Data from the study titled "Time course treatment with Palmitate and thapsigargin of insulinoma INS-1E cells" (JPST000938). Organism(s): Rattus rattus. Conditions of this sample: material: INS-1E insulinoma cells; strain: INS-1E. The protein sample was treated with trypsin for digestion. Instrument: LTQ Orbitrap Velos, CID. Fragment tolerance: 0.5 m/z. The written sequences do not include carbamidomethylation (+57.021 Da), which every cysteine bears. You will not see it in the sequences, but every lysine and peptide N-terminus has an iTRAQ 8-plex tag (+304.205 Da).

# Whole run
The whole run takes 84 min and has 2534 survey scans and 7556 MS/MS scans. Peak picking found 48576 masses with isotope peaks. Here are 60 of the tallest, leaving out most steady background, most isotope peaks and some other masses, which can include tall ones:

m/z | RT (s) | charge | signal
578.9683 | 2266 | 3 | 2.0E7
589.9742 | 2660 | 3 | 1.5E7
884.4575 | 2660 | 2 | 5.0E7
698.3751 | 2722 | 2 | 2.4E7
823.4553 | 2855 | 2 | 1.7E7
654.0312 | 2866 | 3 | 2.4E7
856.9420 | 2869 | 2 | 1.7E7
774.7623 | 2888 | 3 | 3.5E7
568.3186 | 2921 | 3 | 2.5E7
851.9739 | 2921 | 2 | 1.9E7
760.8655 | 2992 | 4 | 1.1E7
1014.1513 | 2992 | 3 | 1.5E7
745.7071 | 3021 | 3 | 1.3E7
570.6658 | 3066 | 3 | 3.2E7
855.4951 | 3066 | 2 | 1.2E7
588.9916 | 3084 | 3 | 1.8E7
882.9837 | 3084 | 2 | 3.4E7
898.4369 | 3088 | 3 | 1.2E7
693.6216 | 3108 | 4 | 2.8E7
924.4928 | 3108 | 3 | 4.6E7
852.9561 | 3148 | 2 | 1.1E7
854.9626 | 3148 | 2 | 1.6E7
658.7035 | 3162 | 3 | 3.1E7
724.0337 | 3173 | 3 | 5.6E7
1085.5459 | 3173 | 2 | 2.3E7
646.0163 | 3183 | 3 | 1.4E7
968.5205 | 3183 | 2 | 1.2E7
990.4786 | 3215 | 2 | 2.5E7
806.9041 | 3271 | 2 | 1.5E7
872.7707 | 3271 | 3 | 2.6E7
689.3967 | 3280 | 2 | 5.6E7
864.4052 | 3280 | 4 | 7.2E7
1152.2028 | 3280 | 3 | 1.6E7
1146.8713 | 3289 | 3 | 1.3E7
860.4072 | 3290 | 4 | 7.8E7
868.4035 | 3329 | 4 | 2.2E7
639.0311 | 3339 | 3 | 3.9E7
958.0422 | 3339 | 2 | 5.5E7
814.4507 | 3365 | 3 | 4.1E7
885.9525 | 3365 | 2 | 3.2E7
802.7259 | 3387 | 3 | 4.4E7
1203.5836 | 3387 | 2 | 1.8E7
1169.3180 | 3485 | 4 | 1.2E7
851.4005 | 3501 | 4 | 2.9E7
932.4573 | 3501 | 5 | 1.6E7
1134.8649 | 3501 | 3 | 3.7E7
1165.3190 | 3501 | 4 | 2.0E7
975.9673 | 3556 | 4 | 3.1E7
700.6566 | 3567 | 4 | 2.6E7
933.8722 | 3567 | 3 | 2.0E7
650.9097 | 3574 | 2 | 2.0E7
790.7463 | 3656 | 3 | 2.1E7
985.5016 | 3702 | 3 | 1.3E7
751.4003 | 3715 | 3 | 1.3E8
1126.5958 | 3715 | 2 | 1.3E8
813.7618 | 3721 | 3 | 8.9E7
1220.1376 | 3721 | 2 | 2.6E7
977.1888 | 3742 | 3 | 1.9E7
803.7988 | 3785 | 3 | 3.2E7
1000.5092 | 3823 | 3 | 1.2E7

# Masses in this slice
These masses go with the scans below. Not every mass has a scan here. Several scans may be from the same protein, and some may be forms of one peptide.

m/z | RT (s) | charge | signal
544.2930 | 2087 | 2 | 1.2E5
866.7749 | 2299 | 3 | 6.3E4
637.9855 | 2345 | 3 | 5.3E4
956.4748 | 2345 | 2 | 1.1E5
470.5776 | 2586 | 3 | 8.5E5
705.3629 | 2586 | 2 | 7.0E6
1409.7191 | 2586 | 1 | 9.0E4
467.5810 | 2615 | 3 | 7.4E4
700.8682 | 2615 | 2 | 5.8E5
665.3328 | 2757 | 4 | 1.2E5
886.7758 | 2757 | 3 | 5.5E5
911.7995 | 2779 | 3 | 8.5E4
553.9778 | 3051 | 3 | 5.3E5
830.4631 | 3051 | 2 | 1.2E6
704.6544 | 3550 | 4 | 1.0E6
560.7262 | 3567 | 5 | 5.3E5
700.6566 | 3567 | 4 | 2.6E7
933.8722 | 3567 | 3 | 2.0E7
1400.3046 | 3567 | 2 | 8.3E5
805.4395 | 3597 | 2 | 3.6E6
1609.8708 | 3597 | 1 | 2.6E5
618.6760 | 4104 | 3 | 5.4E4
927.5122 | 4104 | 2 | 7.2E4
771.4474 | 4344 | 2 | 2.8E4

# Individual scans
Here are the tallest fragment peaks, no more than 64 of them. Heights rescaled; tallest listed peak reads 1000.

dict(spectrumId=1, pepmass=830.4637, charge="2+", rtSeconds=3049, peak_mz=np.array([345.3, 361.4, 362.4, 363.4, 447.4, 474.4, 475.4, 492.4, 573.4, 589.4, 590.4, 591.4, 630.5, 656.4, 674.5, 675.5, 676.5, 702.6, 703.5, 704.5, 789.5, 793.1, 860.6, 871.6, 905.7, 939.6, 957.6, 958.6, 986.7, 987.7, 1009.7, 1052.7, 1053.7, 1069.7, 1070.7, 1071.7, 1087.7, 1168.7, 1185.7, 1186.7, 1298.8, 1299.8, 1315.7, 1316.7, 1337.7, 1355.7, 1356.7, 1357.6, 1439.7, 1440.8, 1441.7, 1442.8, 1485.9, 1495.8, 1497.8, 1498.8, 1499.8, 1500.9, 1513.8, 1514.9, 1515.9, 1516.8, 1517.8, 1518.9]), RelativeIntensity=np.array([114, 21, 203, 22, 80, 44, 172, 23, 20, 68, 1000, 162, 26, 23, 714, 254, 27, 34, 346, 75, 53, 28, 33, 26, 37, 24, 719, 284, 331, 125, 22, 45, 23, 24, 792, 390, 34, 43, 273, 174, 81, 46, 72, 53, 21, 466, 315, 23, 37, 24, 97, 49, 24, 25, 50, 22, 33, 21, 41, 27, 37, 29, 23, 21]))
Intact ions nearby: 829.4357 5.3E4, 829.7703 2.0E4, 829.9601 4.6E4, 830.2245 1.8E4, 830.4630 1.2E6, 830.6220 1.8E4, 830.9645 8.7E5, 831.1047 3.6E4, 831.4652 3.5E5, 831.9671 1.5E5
Explained peaks: 345.3 -> y3 +GLR, 474.4 -> y4 +E, 573.4 -> y5 +V, 674.5 -> y6 +T, 789.5 -> y7 +D, 860.6 -> y8 +A, 957.6 -> y9 +P, 1070.7 -> y10 +L, 1185.7 -> y11 +D, 1298.8 -> y12 +I, 362.4 -> b1 +G, 475.4 -> b2 +I, 590.4 -> b3 +D, 703.5 -> b4 +L, 871.6 -> b6 +PA, 986.7 -> b7 +D, 1087.7 -> b8 +T, 1315.7 -> b10 +VE, 1485.9 -> b12 +GL, 656.4 -> y6-H2O, 939.6 -> y9-H2O, 1052.7 -> y10-H2O, 1069.7 -> b8-H2O, 447.4 -> a2, 363.4 -> b1 isotope, 591.4 -> b3 isotope, 704.5 -> b4 isotope, 958.6 -> y9 isotope, 987.7 -> b7 isotope, 1071.7 -> y10 isotope, 1299.8 -> y12 isotope, 1316.7 -> b10 isotope
Possible sequences:
1) GIDLPADTVEGLR (prob. 0.99)
Protein: Adenosine deaminase (Ada, Q920P6, Rattus norvegicus)

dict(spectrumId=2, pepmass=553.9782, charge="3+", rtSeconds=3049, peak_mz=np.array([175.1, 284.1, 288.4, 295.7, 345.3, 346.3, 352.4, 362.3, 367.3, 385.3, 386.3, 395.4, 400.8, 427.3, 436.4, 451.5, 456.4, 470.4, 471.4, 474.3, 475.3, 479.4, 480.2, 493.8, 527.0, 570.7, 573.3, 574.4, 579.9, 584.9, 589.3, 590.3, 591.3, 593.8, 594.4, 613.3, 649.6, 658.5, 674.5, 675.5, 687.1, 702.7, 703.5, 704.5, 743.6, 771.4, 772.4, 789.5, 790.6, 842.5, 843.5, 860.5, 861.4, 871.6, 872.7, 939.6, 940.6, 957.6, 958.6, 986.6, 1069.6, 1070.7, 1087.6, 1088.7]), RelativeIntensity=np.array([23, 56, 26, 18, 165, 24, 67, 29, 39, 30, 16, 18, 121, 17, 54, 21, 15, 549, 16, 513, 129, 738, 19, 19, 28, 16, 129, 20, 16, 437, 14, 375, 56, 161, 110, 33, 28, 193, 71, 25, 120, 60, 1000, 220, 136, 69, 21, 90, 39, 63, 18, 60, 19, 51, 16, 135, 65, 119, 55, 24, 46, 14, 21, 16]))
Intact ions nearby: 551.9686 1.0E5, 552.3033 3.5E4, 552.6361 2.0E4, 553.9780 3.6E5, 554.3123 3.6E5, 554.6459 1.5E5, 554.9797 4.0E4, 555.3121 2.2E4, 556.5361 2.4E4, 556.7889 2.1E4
The same neutral mass as scan 1, in a different charge state and at about the same time. The peaks in common include that scan's b8, y3, y4, y5, y6, y7, y8 and y9.
Explained peaks: 175.1 -> y1 +R, 288.4 -> y2 +L, 345.3 -> y3 +G, 474.3 -> y4 +E, 573.3 -> y5 +V, 674.5 -> y6 +T, 789.5 -> y7 +D, 860.5 -> y8 +A, 957.6 -> y9 +P, 479.4 -> y9²⁺, 362.3 -> b1 +G, 590.3 -> b3 +ID, 703.5 -> b4 +L, 400.8 -> b5²⁺ +P, 871.6 -> b6 +A, 436.4 -> b6²⁺, 986.6 -> b7 +D, 1087.6 -> b8 +T, 658.5 -> b10²⁺ +VE, 687.1 -> b11²⁺ +G, 743.6 -> b12²⁺ +L, 771.4 -> y7-H2O, 842.5 -> y8-H2O, 939.6 -> y9-H2O, 470.4 -> y9-H2O²⁺, 527.0 -> y10-H2O²⁺, 1069.6 -> b8-H2O, 593.8 -> b9²⁺ or y11²⁺, 574.4 -> y5 isotope, 591.3 -> b3 isotope, 704.5 -> b4 isotope, 790.6 -> y7 isotope, 843.5 -> y8-H2O isotope, 861.4 -> y8 isotope, 872.7 -> b6 isotope, 940.6 -> y9-H2O isotope, 958.6 -> y9 isotope, 1088.7 -> b8 isotope
Possible sequences:
1) GIDLPADTVEGLR (prob. 0.99)
Protein: Adenosine deaminase (Ada, Q920P6, Rattus norvegicus)

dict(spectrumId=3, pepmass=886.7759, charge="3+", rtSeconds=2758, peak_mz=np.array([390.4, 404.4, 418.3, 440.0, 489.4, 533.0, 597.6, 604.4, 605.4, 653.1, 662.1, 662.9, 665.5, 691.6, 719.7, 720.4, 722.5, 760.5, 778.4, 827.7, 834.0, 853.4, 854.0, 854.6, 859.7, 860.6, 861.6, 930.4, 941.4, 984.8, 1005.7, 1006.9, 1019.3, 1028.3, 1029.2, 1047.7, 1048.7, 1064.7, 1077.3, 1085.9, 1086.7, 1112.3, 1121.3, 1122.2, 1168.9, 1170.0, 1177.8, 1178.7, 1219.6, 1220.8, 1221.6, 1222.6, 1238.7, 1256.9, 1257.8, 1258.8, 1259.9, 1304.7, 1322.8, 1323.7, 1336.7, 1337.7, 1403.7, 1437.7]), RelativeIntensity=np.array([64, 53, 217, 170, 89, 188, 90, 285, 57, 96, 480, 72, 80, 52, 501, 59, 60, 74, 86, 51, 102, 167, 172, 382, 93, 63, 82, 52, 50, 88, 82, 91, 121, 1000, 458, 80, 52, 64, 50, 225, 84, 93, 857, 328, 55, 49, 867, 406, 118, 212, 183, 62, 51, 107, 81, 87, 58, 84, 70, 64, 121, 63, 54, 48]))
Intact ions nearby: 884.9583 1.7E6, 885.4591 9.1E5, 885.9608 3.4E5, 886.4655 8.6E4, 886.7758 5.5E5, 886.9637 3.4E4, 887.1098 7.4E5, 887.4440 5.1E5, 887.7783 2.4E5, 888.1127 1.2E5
Explained peaks: 665.5 -> y5, 440.0 -> y7²⁺ +GR, 1064.7 -> y9 +GE, 533.0 -> y9²⁺, 597.6 -> y10²⁺ +E, 1322.8 -> y11 +E, 662.1 -> y11²⁺, 1437.7 -> y12 +D, 719.7 -> y12²⁺, 827.7 -> y14²⁺ +TD, 941.4 -> y16²⁺ +VQ, 984.8 -> y17²⁺ +S, 1028.3 -> y18²⁺ +S, 1085.9 -> y19²⁺ +D, 1121.3 -> y20²⁺ +A, 418.3 -> b1 +I, 489.4 -> b2 +A, 604.4 -> b3 +D, 691.6 -> b4 +S, 778.4 -> b5 +S, 1005.7 -> b7 +VQ, 1336.7 -> b10 +TDD, 861.6 -> y7-NH3, 1047.7 -> y9-NH3, 1304.7 -> y11-H2O, 1019.3 -> y18-H2O²⁺, 760.5 -> b5-H2O, 390.4 -> a1, 605.4 -> b3 isotope, 1048.7 -> y9-NH3 isotope, 1323.7 -> y11 isotope, 1337.7 -> b10 isotope
Possible sequences:
1) IADSSVQTDDEEGEGRYLLTR (prob. 0.99)
Protein: RCG25274, isoform CRA_a (Bsn, A6I338, Rattus norvegicus)

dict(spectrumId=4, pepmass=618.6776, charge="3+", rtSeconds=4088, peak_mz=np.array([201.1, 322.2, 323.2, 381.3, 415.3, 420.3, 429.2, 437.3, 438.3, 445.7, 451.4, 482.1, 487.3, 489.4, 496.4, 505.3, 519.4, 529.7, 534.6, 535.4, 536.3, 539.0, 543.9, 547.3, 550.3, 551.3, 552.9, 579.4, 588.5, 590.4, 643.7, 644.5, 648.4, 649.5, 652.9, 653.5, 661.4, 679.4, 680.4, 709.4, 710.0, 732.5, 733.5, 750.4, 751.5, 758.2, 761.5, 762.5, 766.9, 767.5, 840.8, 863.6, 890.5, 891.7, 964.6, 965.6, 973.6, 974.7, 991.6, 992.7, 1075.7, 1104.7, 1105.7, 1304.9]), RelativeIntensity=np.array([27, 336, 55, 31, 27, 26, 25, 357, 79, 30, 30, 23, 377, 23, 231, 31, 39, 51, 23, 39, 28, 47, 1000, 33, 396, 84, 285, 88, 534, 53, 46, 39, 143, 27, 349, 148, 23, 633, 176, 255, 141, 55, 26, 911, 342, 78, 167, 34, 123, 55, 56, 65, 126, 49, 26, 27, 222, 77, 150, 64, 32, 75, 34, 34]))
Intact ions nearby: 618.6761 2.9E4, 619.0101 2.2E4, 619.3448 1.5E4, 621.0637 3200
Explained peaks: 322.2 -> y2 +FR, 437.3 -> y3 +D, 550.3 -> y4 +I, 679.4 -> y5 +E, 750.4 -> y6 +A, 863.6 -> y7 +L, 964.6 -> y8 +T, 547.3 -> y9²⁺ +E, 535.4 -> b2 +TE, 648.4 -> b3 +L, 761.5 -> b4 +L, 890.5 -> b5 +E, 991.6 -> b6 +T, 496.4 -> b6²⁺, 1104.7 -> b7 +L, 552.9 -> b7²⁺, 588.5 -> b8²⁺ +A, 1304.9 -> b9 +E, 652.9 -> b9²⁺, 709.4 -> b10²⁺ +I, 766.9 -> b11²⁺ +D, 420.3 -> y3-NH3, 661.4 -> y5-H2O, 973.6 -> b6-H2O, 487.3 -> b6-H2O²⁺, 543.9 -> b7-H2O²⁺, 579.4 -> b8-H2O²⁺, 438.3 -> y3 isotope, 551.3 -> y4 isotope, 649.5 -> b3 isotope, 680.4 -> y5 isotope, 751.5 -> y6 isotope, 762.5 -> b4 isotope, 891.7 -> b5 isotope, 974.7 -> b6-H2O isotope, 992.7 -> b6 isotope, 1105.7 -> b7 isotope
Possible sequences:
1) TELLETLAEIDFR (prob. 0.99)
Protein: Huntingtin (Htt, P51111, Rattus norvegicus)

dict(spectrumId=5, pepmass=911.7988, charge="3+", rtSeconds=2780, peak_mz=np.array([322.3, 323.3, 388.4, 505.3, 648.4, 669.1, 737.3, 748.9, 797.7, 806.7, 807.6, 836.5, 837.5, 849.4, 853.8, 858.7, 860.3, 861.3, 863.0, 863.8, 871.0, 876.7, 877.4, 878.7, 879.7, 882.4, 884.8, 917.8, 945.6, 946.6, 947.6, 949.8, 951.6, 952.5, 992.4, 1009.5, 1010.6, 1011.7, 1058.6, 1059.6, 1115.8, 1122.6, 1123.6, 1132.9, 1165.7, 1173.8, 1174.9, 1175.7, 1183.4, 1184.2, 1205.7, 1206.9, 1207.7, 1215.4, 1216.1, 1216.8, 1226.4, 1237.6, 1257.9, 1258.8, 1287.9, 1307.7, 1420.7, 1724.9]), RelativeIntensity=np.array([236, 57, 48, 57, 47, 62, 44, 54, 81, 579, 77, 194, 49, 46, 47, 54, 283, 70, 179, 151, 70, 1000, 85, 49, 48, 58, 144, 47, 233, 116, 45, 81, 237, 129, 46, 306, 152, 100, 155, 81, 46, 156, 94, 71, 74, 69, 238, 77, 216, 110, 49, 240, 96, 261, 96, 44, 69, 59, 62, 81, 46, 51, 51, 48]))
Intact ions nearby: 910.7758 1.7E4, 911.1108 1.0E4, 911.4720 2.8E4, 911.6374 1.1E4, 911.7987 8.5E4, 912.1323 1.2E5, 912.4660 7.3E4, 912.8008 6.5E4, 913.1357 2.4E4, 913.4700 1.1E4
Explained peaks: 322.3 -> y2 +FR, 1009.5 -> y8, 1122.6 -> y9 +I, 1237.6 -> y10 +D, 949.8 -> y13²⁺ +DLK, 836.5 -> b5, 951.6 -> b6 +D, 748.9 -> b8²⁺ +LK, 806.7 -> b9²⁺ +D, 1724.9 -> b10 +I, 863.0 -> b10²⁺, 1206.9 -> b16²⁺, 797.7 -> b9-H2O²⁺, 837.5 -> b5 isotope, 952.5 -> b6 isotope, 1010.6 -> y8 isotope, 1123.6 -> y9 isotope
Possible sequences:
1) TVSEDDLKDIPAEQM[+15.9949]DFR (prob. 0.99)
Protein: Myosin light chain kinase, smooth muscle (Mylk, D3ZFU9, Rattus norvegicus)

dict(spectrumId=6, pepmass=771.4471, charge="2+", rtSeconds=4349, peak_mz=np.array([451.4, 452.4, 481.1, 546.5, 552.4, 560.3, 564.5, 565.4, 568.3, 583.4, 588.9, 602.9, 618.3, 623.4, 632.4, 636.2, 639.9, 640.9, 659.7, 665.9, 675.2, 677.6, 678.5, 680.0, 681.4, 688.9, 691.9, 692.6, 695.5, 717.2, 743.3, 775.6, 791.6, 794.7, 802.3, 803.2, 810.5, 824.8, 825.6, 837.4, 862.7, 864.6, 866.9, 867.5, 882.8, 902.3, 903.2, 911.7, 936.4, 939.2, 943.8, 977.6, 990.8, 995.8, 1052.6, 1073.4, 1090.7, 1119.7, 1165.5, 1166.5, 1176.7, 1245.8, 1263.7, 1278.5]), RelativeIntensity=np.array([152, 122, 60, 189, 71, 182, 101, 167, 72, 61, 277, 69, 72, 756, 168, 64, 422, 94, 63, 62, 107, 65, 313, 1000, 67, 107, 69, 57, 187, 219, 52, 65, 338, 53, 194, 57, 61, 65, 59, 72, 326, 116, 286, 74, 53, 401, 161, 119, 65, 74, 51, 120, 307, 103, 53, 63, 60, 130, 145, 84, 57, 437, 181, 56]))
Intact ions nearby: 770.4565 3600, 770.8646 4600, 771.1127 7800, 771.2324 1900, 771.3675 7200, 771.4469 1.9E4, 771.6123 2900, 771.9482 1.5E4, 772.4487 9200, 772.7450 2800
Explained peaks: 552.4 -> y5, 864.6 -> y8 +LAQ, 977.6 -> y9 +I, 1090.7 -> y10 +I, 565.4 -> b2 +FI, 678.5 -> b3 +I, 791.6 -> b4 +L, 862.7 -> b5 +A, 990.8 -> b6 +Q, 1119.7 -> b7 +E, 1176.7 -> b8 +G, 1263.7 -> b9 +S, 1245.8 -> b9-H2O
Possible sequences:
1) FIILAQEGSLF (prob. 0.99)
Protein: Myosin light chain kinase, smooth muscle (Mylk, D3ZFU9, Rattus norvegicus)

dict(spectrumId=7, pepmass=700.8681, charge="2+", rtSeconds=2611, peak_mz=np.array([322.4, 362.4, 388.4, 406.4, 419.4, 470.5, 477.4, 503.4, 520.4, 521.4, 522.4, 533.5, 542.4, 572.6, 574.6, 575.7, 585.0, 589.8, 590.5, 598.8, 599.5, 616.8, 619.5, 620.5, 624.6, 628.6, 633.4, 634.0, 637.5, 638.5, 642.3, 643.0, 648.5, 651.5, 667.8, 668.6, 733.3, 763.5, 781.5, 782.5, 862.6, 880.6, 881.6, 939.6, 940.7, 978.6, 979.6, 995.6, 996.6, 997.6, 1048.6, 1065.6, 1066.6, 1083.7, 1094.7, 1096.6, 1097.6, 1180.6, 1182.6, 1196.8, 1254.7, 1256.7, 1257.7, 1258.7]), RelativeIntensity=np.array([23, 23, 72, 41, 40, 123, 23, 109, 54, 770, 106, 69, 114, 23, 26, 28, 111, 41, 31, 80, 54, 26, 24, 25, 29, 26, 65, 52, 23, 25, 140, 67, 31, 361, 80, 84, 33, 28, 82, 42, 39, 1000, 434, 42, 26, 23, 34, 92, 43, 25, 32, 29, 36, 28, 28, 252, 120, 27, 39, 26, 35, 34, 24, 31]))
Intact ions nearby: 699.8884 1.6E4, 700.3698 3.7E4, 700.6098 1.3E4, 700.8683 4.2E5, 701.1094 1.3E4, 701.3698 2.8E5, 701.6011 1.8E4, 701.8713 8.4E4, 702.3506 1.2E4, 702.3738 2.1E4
Explained peaks: 880.6 -> y8, 995.6 -> y9 +D, 406.4 -> b1 +T, 521.4 -> b2 +D, 668.6 -> b3 +F, 939.6 -> b5 +RD, 470.5 -> b5²⁺, 996.6 -> b6 +G, 1083.7 -> b7 +S, 542.4 -> b7²⁺, 1196.8 -> b8 +I, 598.8 -> b8²⁺, 642.3 -> b9²⁺ +S, 862.6 -> y8-H2O, 503.4 -> b2-H2O, 979.6 -> b6-NH3, 1065.6 -> b7-H2O, 1066.6 -> b7-NH3, 522.4 -> b2 isotope, 881.6 -> y8 isotope, 940.7 -> b5 isotope, 997.6 -> b6 isotope
Possible sequences:
1) TDFRDGSISV (prob. 0.99)
Protein: 2-hydroxyacyl-CoA lyase 2 (Ilvbl, A6K931, Rattus norvegicus)

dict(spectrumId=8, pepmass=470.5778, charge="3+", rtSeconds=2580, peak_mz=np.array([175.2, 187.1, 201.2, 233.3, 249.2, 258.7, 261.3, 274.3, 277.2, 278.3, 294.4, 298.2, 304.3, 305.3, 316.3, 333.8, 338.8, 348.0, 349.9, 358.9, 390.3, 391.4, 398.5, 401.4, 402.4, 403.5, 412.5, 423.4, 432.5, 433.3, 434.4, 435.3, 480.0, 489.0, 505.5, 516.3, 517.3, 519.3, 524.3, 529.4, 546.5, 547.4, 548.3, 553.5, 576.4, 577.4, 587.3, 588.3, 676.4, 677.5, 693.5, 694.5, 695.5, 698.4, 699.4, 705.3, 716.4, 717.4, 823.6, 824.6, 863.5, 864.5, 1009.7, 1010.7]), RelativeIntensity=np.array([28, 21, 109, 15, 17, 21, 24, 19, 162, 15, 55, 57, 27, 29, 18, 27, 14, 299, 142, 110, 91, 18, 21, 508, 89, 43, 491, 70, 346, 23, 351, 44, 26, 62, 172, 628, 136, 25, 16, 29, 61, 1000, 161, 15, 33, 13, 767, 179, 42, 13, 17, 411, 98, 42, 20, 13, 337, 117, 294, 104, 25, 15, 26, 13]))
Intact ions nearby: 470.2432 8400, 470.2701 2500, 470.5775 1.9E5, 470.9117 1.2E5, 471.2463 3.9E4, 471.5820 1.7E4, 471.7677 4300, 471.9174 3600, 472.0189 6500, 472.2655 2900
Explained peaks: 175.2 -> y1 +R, 304.3 -> y2 +E, 401.4 -> y3 +P, 201.2 -> y3²⁺, 516.3 -> y4 +D, 258.7 -> y4²⁺, 587.3 -> y5 +A, 294.4 -> y5²⁺, 716.4 -> y6 +E, 358.9 -> y6²⁺, 863.5 -> y7 +F, 432.5 -> y7²⁺, 489.0 -> y8²⁺ +L, 434.4 -> b1 +E, 547.4 -> b2 +L, 694.5 -> b3 +F, 348.0 -> b3²⁺, 823.6 -> b4 +E, 412.5 -> b4²⁺, 1009.7 -> b6 +AD, 505.5 -> b6²⁺, 698.4 -> y6-H2O, 349.9 -> y6-H2O²⁺, 423.4 -> y7-H2O²⁺, 480.0 -> y8-H2O²⁺, 529.4 -> b2-H2O, 676.4 -> b3-H2O, 402.4 -> y3 isotope, 435.3 -> b1 isotope, 517.3 -> y4 isotope, 548.3 -> b2 isotope, 588.3 -> y5 isotope, 677.5 -> b3-H2O isotope, 695.5 -> b3 isotope, 699.4 -> y6-H2O isotope, 717.4 -> y6 isotope, 824.6 -> b4 isotope, 864.5 -> y7 isotope, 1010.7 -> b6 isotope
Possible sequences:
1) ELFEADPER (prob. 0.99)
Protein: Glucose-6-phosphate isomerase (Gpi, Q6P6V0, Rattus norvegicus)

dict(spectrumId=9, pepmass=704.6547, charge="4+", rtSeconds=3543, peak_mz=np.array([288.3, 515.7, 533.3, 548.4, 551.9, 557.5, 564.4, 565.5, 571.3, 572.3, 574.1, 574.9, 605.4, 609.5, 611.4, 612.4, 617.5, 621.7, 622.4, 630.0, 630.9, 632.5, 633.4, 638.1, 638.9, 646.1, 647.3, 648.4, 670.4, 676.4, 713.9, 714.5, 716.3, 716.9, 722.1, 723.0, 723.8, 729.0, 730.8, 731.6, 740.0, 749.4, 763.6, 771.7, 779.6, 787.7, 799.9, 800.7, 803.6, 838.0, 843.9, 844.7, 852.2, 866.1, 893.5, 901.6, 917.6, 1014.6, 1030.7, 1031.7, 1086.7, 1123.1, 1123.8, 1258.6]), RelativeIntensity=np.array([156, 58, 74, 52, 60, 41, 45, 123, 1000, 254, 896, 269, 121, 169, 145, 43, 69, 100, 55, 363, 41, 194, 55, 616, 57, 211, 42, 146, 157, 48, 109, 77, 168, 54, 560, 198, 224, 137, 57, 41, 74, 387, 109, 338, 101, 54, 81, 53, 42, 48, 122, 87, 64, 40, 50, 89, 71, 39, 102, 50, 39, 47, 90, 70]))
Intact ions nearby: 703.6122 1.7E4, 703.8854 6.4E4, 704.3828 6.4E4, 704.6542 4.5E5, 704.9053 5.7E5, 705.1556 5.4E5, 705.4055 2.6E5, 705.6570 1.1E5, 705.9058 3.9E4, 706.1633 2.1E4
Explained peaks: 288.3 -> y2 +IR, 571.3 -> y5 +PAD, 670.4 -> y6 +V, 551.9 -> y7²⁺ +K, 609.5 -> y8²⁺ +D, 638.1 -> y9²⁺ +G, 779.6 -> y12²⁺ +IAV, 843.9 -> y13²⁺ +E, 893.5 -> y14²⁺ +V, 729.0 -> y18³⁺, 533.3 -> b2 +DI, 632.5 -> b3 +V, 917.6 -> b6 +P[+15.9949]GD, 1030.7 -> b7 +I, 565.5 -> b8²⁺ +V, 1258.6 -> b9 +E, 630.0 -> b9²⁺, 722.1 -> b11²⁺ +IA, 771.7 -> b12²⁺ +V, 799.9 -> b13²⁺ or y20³⁺, 572.3 -> y5 isotope, 633.4 -> b3 isotope, 1031.7 -> b7 isotope
Possible sequences:
1) DIVP[+15.9949]GDIVEIAVGDKVPADIR (prob. 0.70)
Protein: Sarcoplasmic/endoplasmic reticulum calcium ATPase 2 (Atp2a2, P11507, Rattus norvegicus), if the peptide is right

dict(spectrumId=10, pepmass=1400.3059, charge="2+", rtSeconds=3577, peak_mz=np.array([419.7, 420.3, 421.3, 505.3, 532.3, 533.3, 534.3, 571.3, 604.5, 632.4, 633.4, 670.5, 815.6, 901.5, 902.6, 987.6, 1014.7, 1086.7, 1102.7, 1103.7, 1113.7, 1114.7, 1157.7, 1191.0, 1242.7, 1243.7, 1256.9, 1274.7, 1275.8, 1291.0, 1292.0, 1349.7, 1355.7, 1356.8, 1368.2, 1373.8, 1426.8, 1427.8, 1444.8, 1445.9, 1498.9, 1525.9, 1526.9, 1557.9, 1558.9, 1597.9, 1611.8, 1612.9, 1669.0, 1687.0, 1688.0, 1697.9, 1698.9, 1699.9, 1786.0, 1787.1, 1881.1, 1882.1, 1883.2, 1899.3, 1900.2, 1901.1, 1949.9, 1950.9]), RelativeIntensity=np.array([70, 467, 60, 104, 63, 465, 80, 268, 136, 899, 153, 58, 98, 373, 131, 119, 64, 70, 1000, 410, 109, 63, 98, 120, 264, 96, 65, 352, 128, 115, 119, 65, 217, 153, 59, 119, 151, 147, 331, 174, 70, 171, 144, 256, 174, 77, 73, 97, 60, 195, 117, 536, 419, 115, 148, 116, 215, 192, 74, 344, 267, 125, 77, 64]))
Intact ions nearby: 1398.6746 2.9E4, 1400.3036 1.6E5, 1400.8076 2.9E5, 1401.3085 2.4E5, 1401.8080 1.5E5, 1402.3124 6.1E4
Explained peaks: 571.3 -> y5, 670.5 -> y6 +V, 1102.7 -> y7 +K, 1274.7 -> y9 +GD, 1373.8 -> y10 +V, 1444.8 -> y11 +A, 1557.9 -> y12 +I, 1687.0 -> y13 +E, 1786.0 -> y14 +V, 1899.3 -> y15 +I, 1191.0 -> y20²⁺, 420.3 -> b1 +D, 533.3 -> b2 +I, 632.4 -> b3 +V, 901.5 -> b6 +PGD, 1014.7 -> b7 +I, 1113.7 -> b8 +V, 1242.7 -> b9 +E, 1355.7 -> b10 +I, 1426.8 -> b11 +A, 1525.9 -> b12 +V, 1697.9 -> b14 +GD, 1669.0 -> y13-H2O, 1881.1 -> y15-H2O, 505.3 -> a2, 604.5 -> a3, 421.3 -> b1 isotope, 534.3 -> b2 isotope, 633.4 -> b3 isotope, 902.6 -> b6 isotope, 1103.7 -> y7 isotope, 1114.7 -> b8 isotope, 1243.7 -> b9 isotope, 1275.8 -> y9 isotope, 1445.9 -> y11 isotope, 1526.9 -> b12 isotope, 1558.9 -> y12 isotope, 1688.0 -> y13 isotope, 1698.9 -> b14 isotope, 1787.1 -> y14 isotope, 1900.2 -> y15 isotope
Possible sequences:
1) DIVPGDIVEIAVGDKVPADIR (prob. 0.99)
Protein: Sarcoplasmic/endoplasmic reticulum calcium ATPase 2 (Atp2a2, P11507, Rattus norvegicus)

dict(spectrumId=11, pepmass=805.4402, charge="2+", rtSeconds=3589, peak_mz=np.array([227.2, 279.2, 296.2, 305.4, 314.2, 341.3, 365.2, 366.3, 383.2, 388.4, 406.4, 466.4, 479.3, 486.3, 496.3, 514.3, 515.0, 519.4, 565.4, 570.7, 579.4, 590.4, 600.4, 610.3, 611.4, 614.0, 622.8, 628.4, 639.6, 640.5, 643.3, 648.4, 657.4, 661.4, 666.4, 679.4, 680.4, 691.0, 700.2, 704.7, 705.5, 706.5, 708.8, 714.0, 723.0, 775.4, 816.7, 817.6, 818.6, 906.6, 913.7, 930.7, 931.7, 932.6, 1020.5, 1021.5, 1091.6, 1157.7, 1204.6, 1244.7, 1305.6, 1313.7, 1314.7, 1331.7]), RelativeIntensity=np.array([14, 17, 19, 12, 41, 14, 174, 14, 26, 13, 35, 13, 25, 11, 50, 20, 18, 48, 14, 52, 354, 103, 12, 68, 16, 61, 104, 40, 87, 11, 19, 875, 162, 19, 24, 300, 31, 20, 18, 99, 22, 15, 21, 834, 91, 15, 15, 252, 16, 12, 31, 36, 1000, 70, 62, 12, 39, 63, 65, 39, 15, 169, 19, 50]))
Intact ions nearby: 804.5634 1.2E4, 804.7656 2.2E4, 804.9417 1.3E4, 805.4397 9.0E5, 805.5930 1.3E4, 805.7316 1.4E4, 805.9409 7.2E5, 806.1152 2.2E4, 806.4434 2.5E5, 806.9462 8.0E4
Explained peaks: 279.2 -> y2 +LF, 679.4 -> y6, 1020.5 -> y9 +NLN, 1091.6 -> y10 +A, 1204.6 -> y11 +L, 406.4 -> b1 +T, 519.4 -> b2 +L, 590.4 -> b3 +A, 817.6 -> b5 +NL, 931.7 -> b6 +N, 1157.7 -> b8 +PE, 1244.7 -> b9 +S, 1331.7 -> b10 +S, 913.7 -> b6-H2O, 1313.7 -> b10-H2O, 680.4 -> y6 isotope, 818.6 -> b5 isotope, 932.6 -> b6 isotope, 1021.5 -> y9 isotope
Possible sequences:
1) TLANLNPESSLF (prob. 0.99)
Protein: Glucose-6-phosphate isomerase (Gpi, Q6P6V0, Rattus norvegicus)

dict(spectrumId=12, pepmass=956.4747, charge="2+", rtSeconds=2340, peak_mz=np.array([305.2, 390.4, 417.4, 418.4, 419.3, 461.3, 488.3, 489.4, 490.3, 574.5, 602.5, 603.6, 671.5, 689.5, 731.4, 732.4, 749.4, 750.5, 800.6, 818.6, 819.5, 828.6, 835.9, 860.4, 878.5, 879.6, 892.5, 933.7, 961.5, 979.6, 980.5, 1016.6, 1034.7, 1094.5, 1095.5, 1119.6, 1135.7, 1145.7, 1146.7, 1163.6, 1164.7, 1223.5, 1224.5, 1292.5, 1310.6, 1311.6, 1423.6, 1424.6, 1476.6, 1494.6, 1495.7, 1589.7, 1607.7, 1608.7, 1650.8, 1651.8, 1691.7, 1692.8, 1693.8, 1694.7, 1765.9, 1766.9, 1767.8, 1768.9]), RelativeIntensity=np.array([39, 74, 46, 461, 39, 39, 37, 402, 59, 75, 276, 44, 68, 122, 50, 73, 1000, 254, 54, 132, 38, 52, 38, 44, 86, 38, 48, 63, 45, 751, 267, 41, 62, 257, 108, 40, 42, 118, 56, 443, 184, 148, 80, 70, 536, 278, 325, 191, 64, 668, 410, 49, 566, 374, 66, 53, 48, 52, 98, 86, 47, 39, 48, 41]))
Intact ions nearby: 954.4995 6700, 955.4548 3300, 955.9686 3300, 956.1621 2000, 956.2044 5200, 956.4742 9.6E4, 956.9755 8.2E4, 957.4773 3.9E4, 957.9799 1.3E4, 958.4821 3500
Explained peaks: 749.4 -> y7, 878.5 -> y8 +E, 979.6 -> y9 +T, 1094.5 -> y10 +D, 1223.5 -> y11 +E, 1310.6 -> y12 +S, 1423.6 -> y13 +L, 1494.6 -> y14 +A, 418.4 -> b1 +L, 489.4 -> b2 +A, 602.5 -> b3 +L, 689.5 -> b4 +S, 818.6 -> b5 +E, 933.7 -> b6 +D, 1034.7 -> b7 +T, 1163.6 -> b8 +E, 1650.8 -> b13, 731.4 -> y7-H2O, 732.4 -> y7-NH3, 860.4 -> y8-H2O, 961.5 -> y9-H2O, 1292.5 -> y12-H2O, 1476.6 -> y14-H2O, 671.5 -> b4-H2O, 800.6 -> b5-H2O, 1016.6 -> b7-H2O, 1145.7 -> b8-H2O, 390.4 -> a1, 574.5 -> a3, 419.3 -> b1 isotope, 603.6 -> b3 isotope, 750.5 -> y7 isotope, 819.5 -> b5 isotope, 879.6 -> y8 isotope, 980.5 -> y9 isotope, 1095.5 -> y10 isotope, 1146.7 -> b8-H2O isotope, 1164.7 -> b8 isotope, 1224.5 -> y11 isotope, 1311.6 -> y12 isotope, 1424.6 -> y13 isotope, 1495.7 -> y14 isotope, 1651.8 -> b13 isotope
Possible sequences:
1) LALSEDTEPSSSESR (prob. 0.99)
Protein: Family with sequence similarity 171, member A2 (Fam171a2, D3ZT47, Rattus norvegicus)

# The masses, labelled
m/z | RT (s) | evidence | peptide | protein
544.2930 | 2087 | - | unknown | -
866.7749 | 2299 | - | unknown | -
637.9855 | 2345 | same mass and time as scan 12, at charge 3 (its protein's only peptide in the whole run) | LALSEDTEPSSSESR | Fam171a2 (rests on one peptide)
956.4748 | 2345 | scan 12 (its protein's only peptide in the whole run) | LALSEDTEPSSSESR | Fam171a2 (rests on one peptide)
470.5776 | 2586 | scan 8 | ELFEADPER | Gpi
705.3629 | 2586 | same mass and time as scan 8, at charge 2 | ELFEADPER | Gpi
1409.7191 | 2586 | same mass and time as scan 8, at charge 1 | ELFEADPER | Gpi
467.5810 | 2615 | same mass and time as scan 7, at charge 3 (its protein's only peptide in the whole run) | TDFRDGSISV | Ilvbl (rests on one peptide)
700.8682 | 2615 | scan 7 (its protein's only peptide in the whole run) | TDFRDGSISV | Ilvbl (rests on one peptide)
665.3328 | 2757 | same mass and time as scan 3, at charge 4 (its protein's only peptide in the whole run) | IADSSVQTDDEEGEGRYLLTR | Bsn (rests on one peptide)
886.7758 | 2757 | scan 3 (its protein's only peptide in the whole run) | IADSSVQTDDEEGEGRYLLTR | Bsn (rests on one peptide)
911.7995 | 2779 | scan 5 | TVSEDDLKDIPAEQM[+15.9949]DFR | Mylk
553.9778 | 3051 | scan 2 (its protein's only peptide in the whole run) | GIDLPADTVEGLR | Ada (rests on one peptide)
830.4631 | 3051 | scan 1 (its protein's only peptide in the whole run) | GIDLPADTVEGLR | Ada (rests on one peptide)
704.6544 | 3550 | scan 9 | DIVP[+15.9949]GDIVEIAVGDKVPADIR (uncertain) | Atp2a2, if the peptide is right
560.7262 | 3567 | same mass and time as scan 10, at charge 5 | DIVPGDIVEIAVGDKVPADIR | Atp2a2
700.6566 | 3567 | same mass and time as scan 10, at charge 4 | DIVPGDIVEIAVGDKVPADIR | Atp2a2
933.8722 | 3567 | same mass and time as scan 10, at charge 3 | DIVPGDIVEIAVGDKVPADIR | Atp2a2
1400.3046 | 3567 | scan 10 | DIVPGDIVEIAVGDKVPADIR | Atp2a2
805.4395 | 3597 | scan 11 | TLANLNPESSLF | Gpi
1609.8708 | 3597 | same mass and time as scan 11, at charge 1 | TLANLNPESSLF | Gpi
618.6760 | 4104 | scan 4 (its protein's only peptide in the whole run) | TELLETLAEIDFR | Htt (rests on one peptide)
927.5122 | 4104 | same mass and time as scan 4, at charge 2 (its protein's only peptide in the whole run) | TELLETLAEIDFR | Htt (rests on one peptide)
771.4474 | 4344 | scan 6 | FIILAQEGSLF | Mylk

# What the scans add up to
- Scans 5 and 6: 2 peptides of Myosin light chain kinase, smooth muscle (Mylk, D3ZFU9, Rattus norvegicus). These scans cover residues 905-922 and 1186-1196 of its 1961 residues.
- Scans 8 and 11: 2 peptides of Glucose-6-phosphate isomerase (Gpi, Q6P6V0, Rattus norvegicus). These scans cover residues 28-36 and 195-206 of its 558 residues.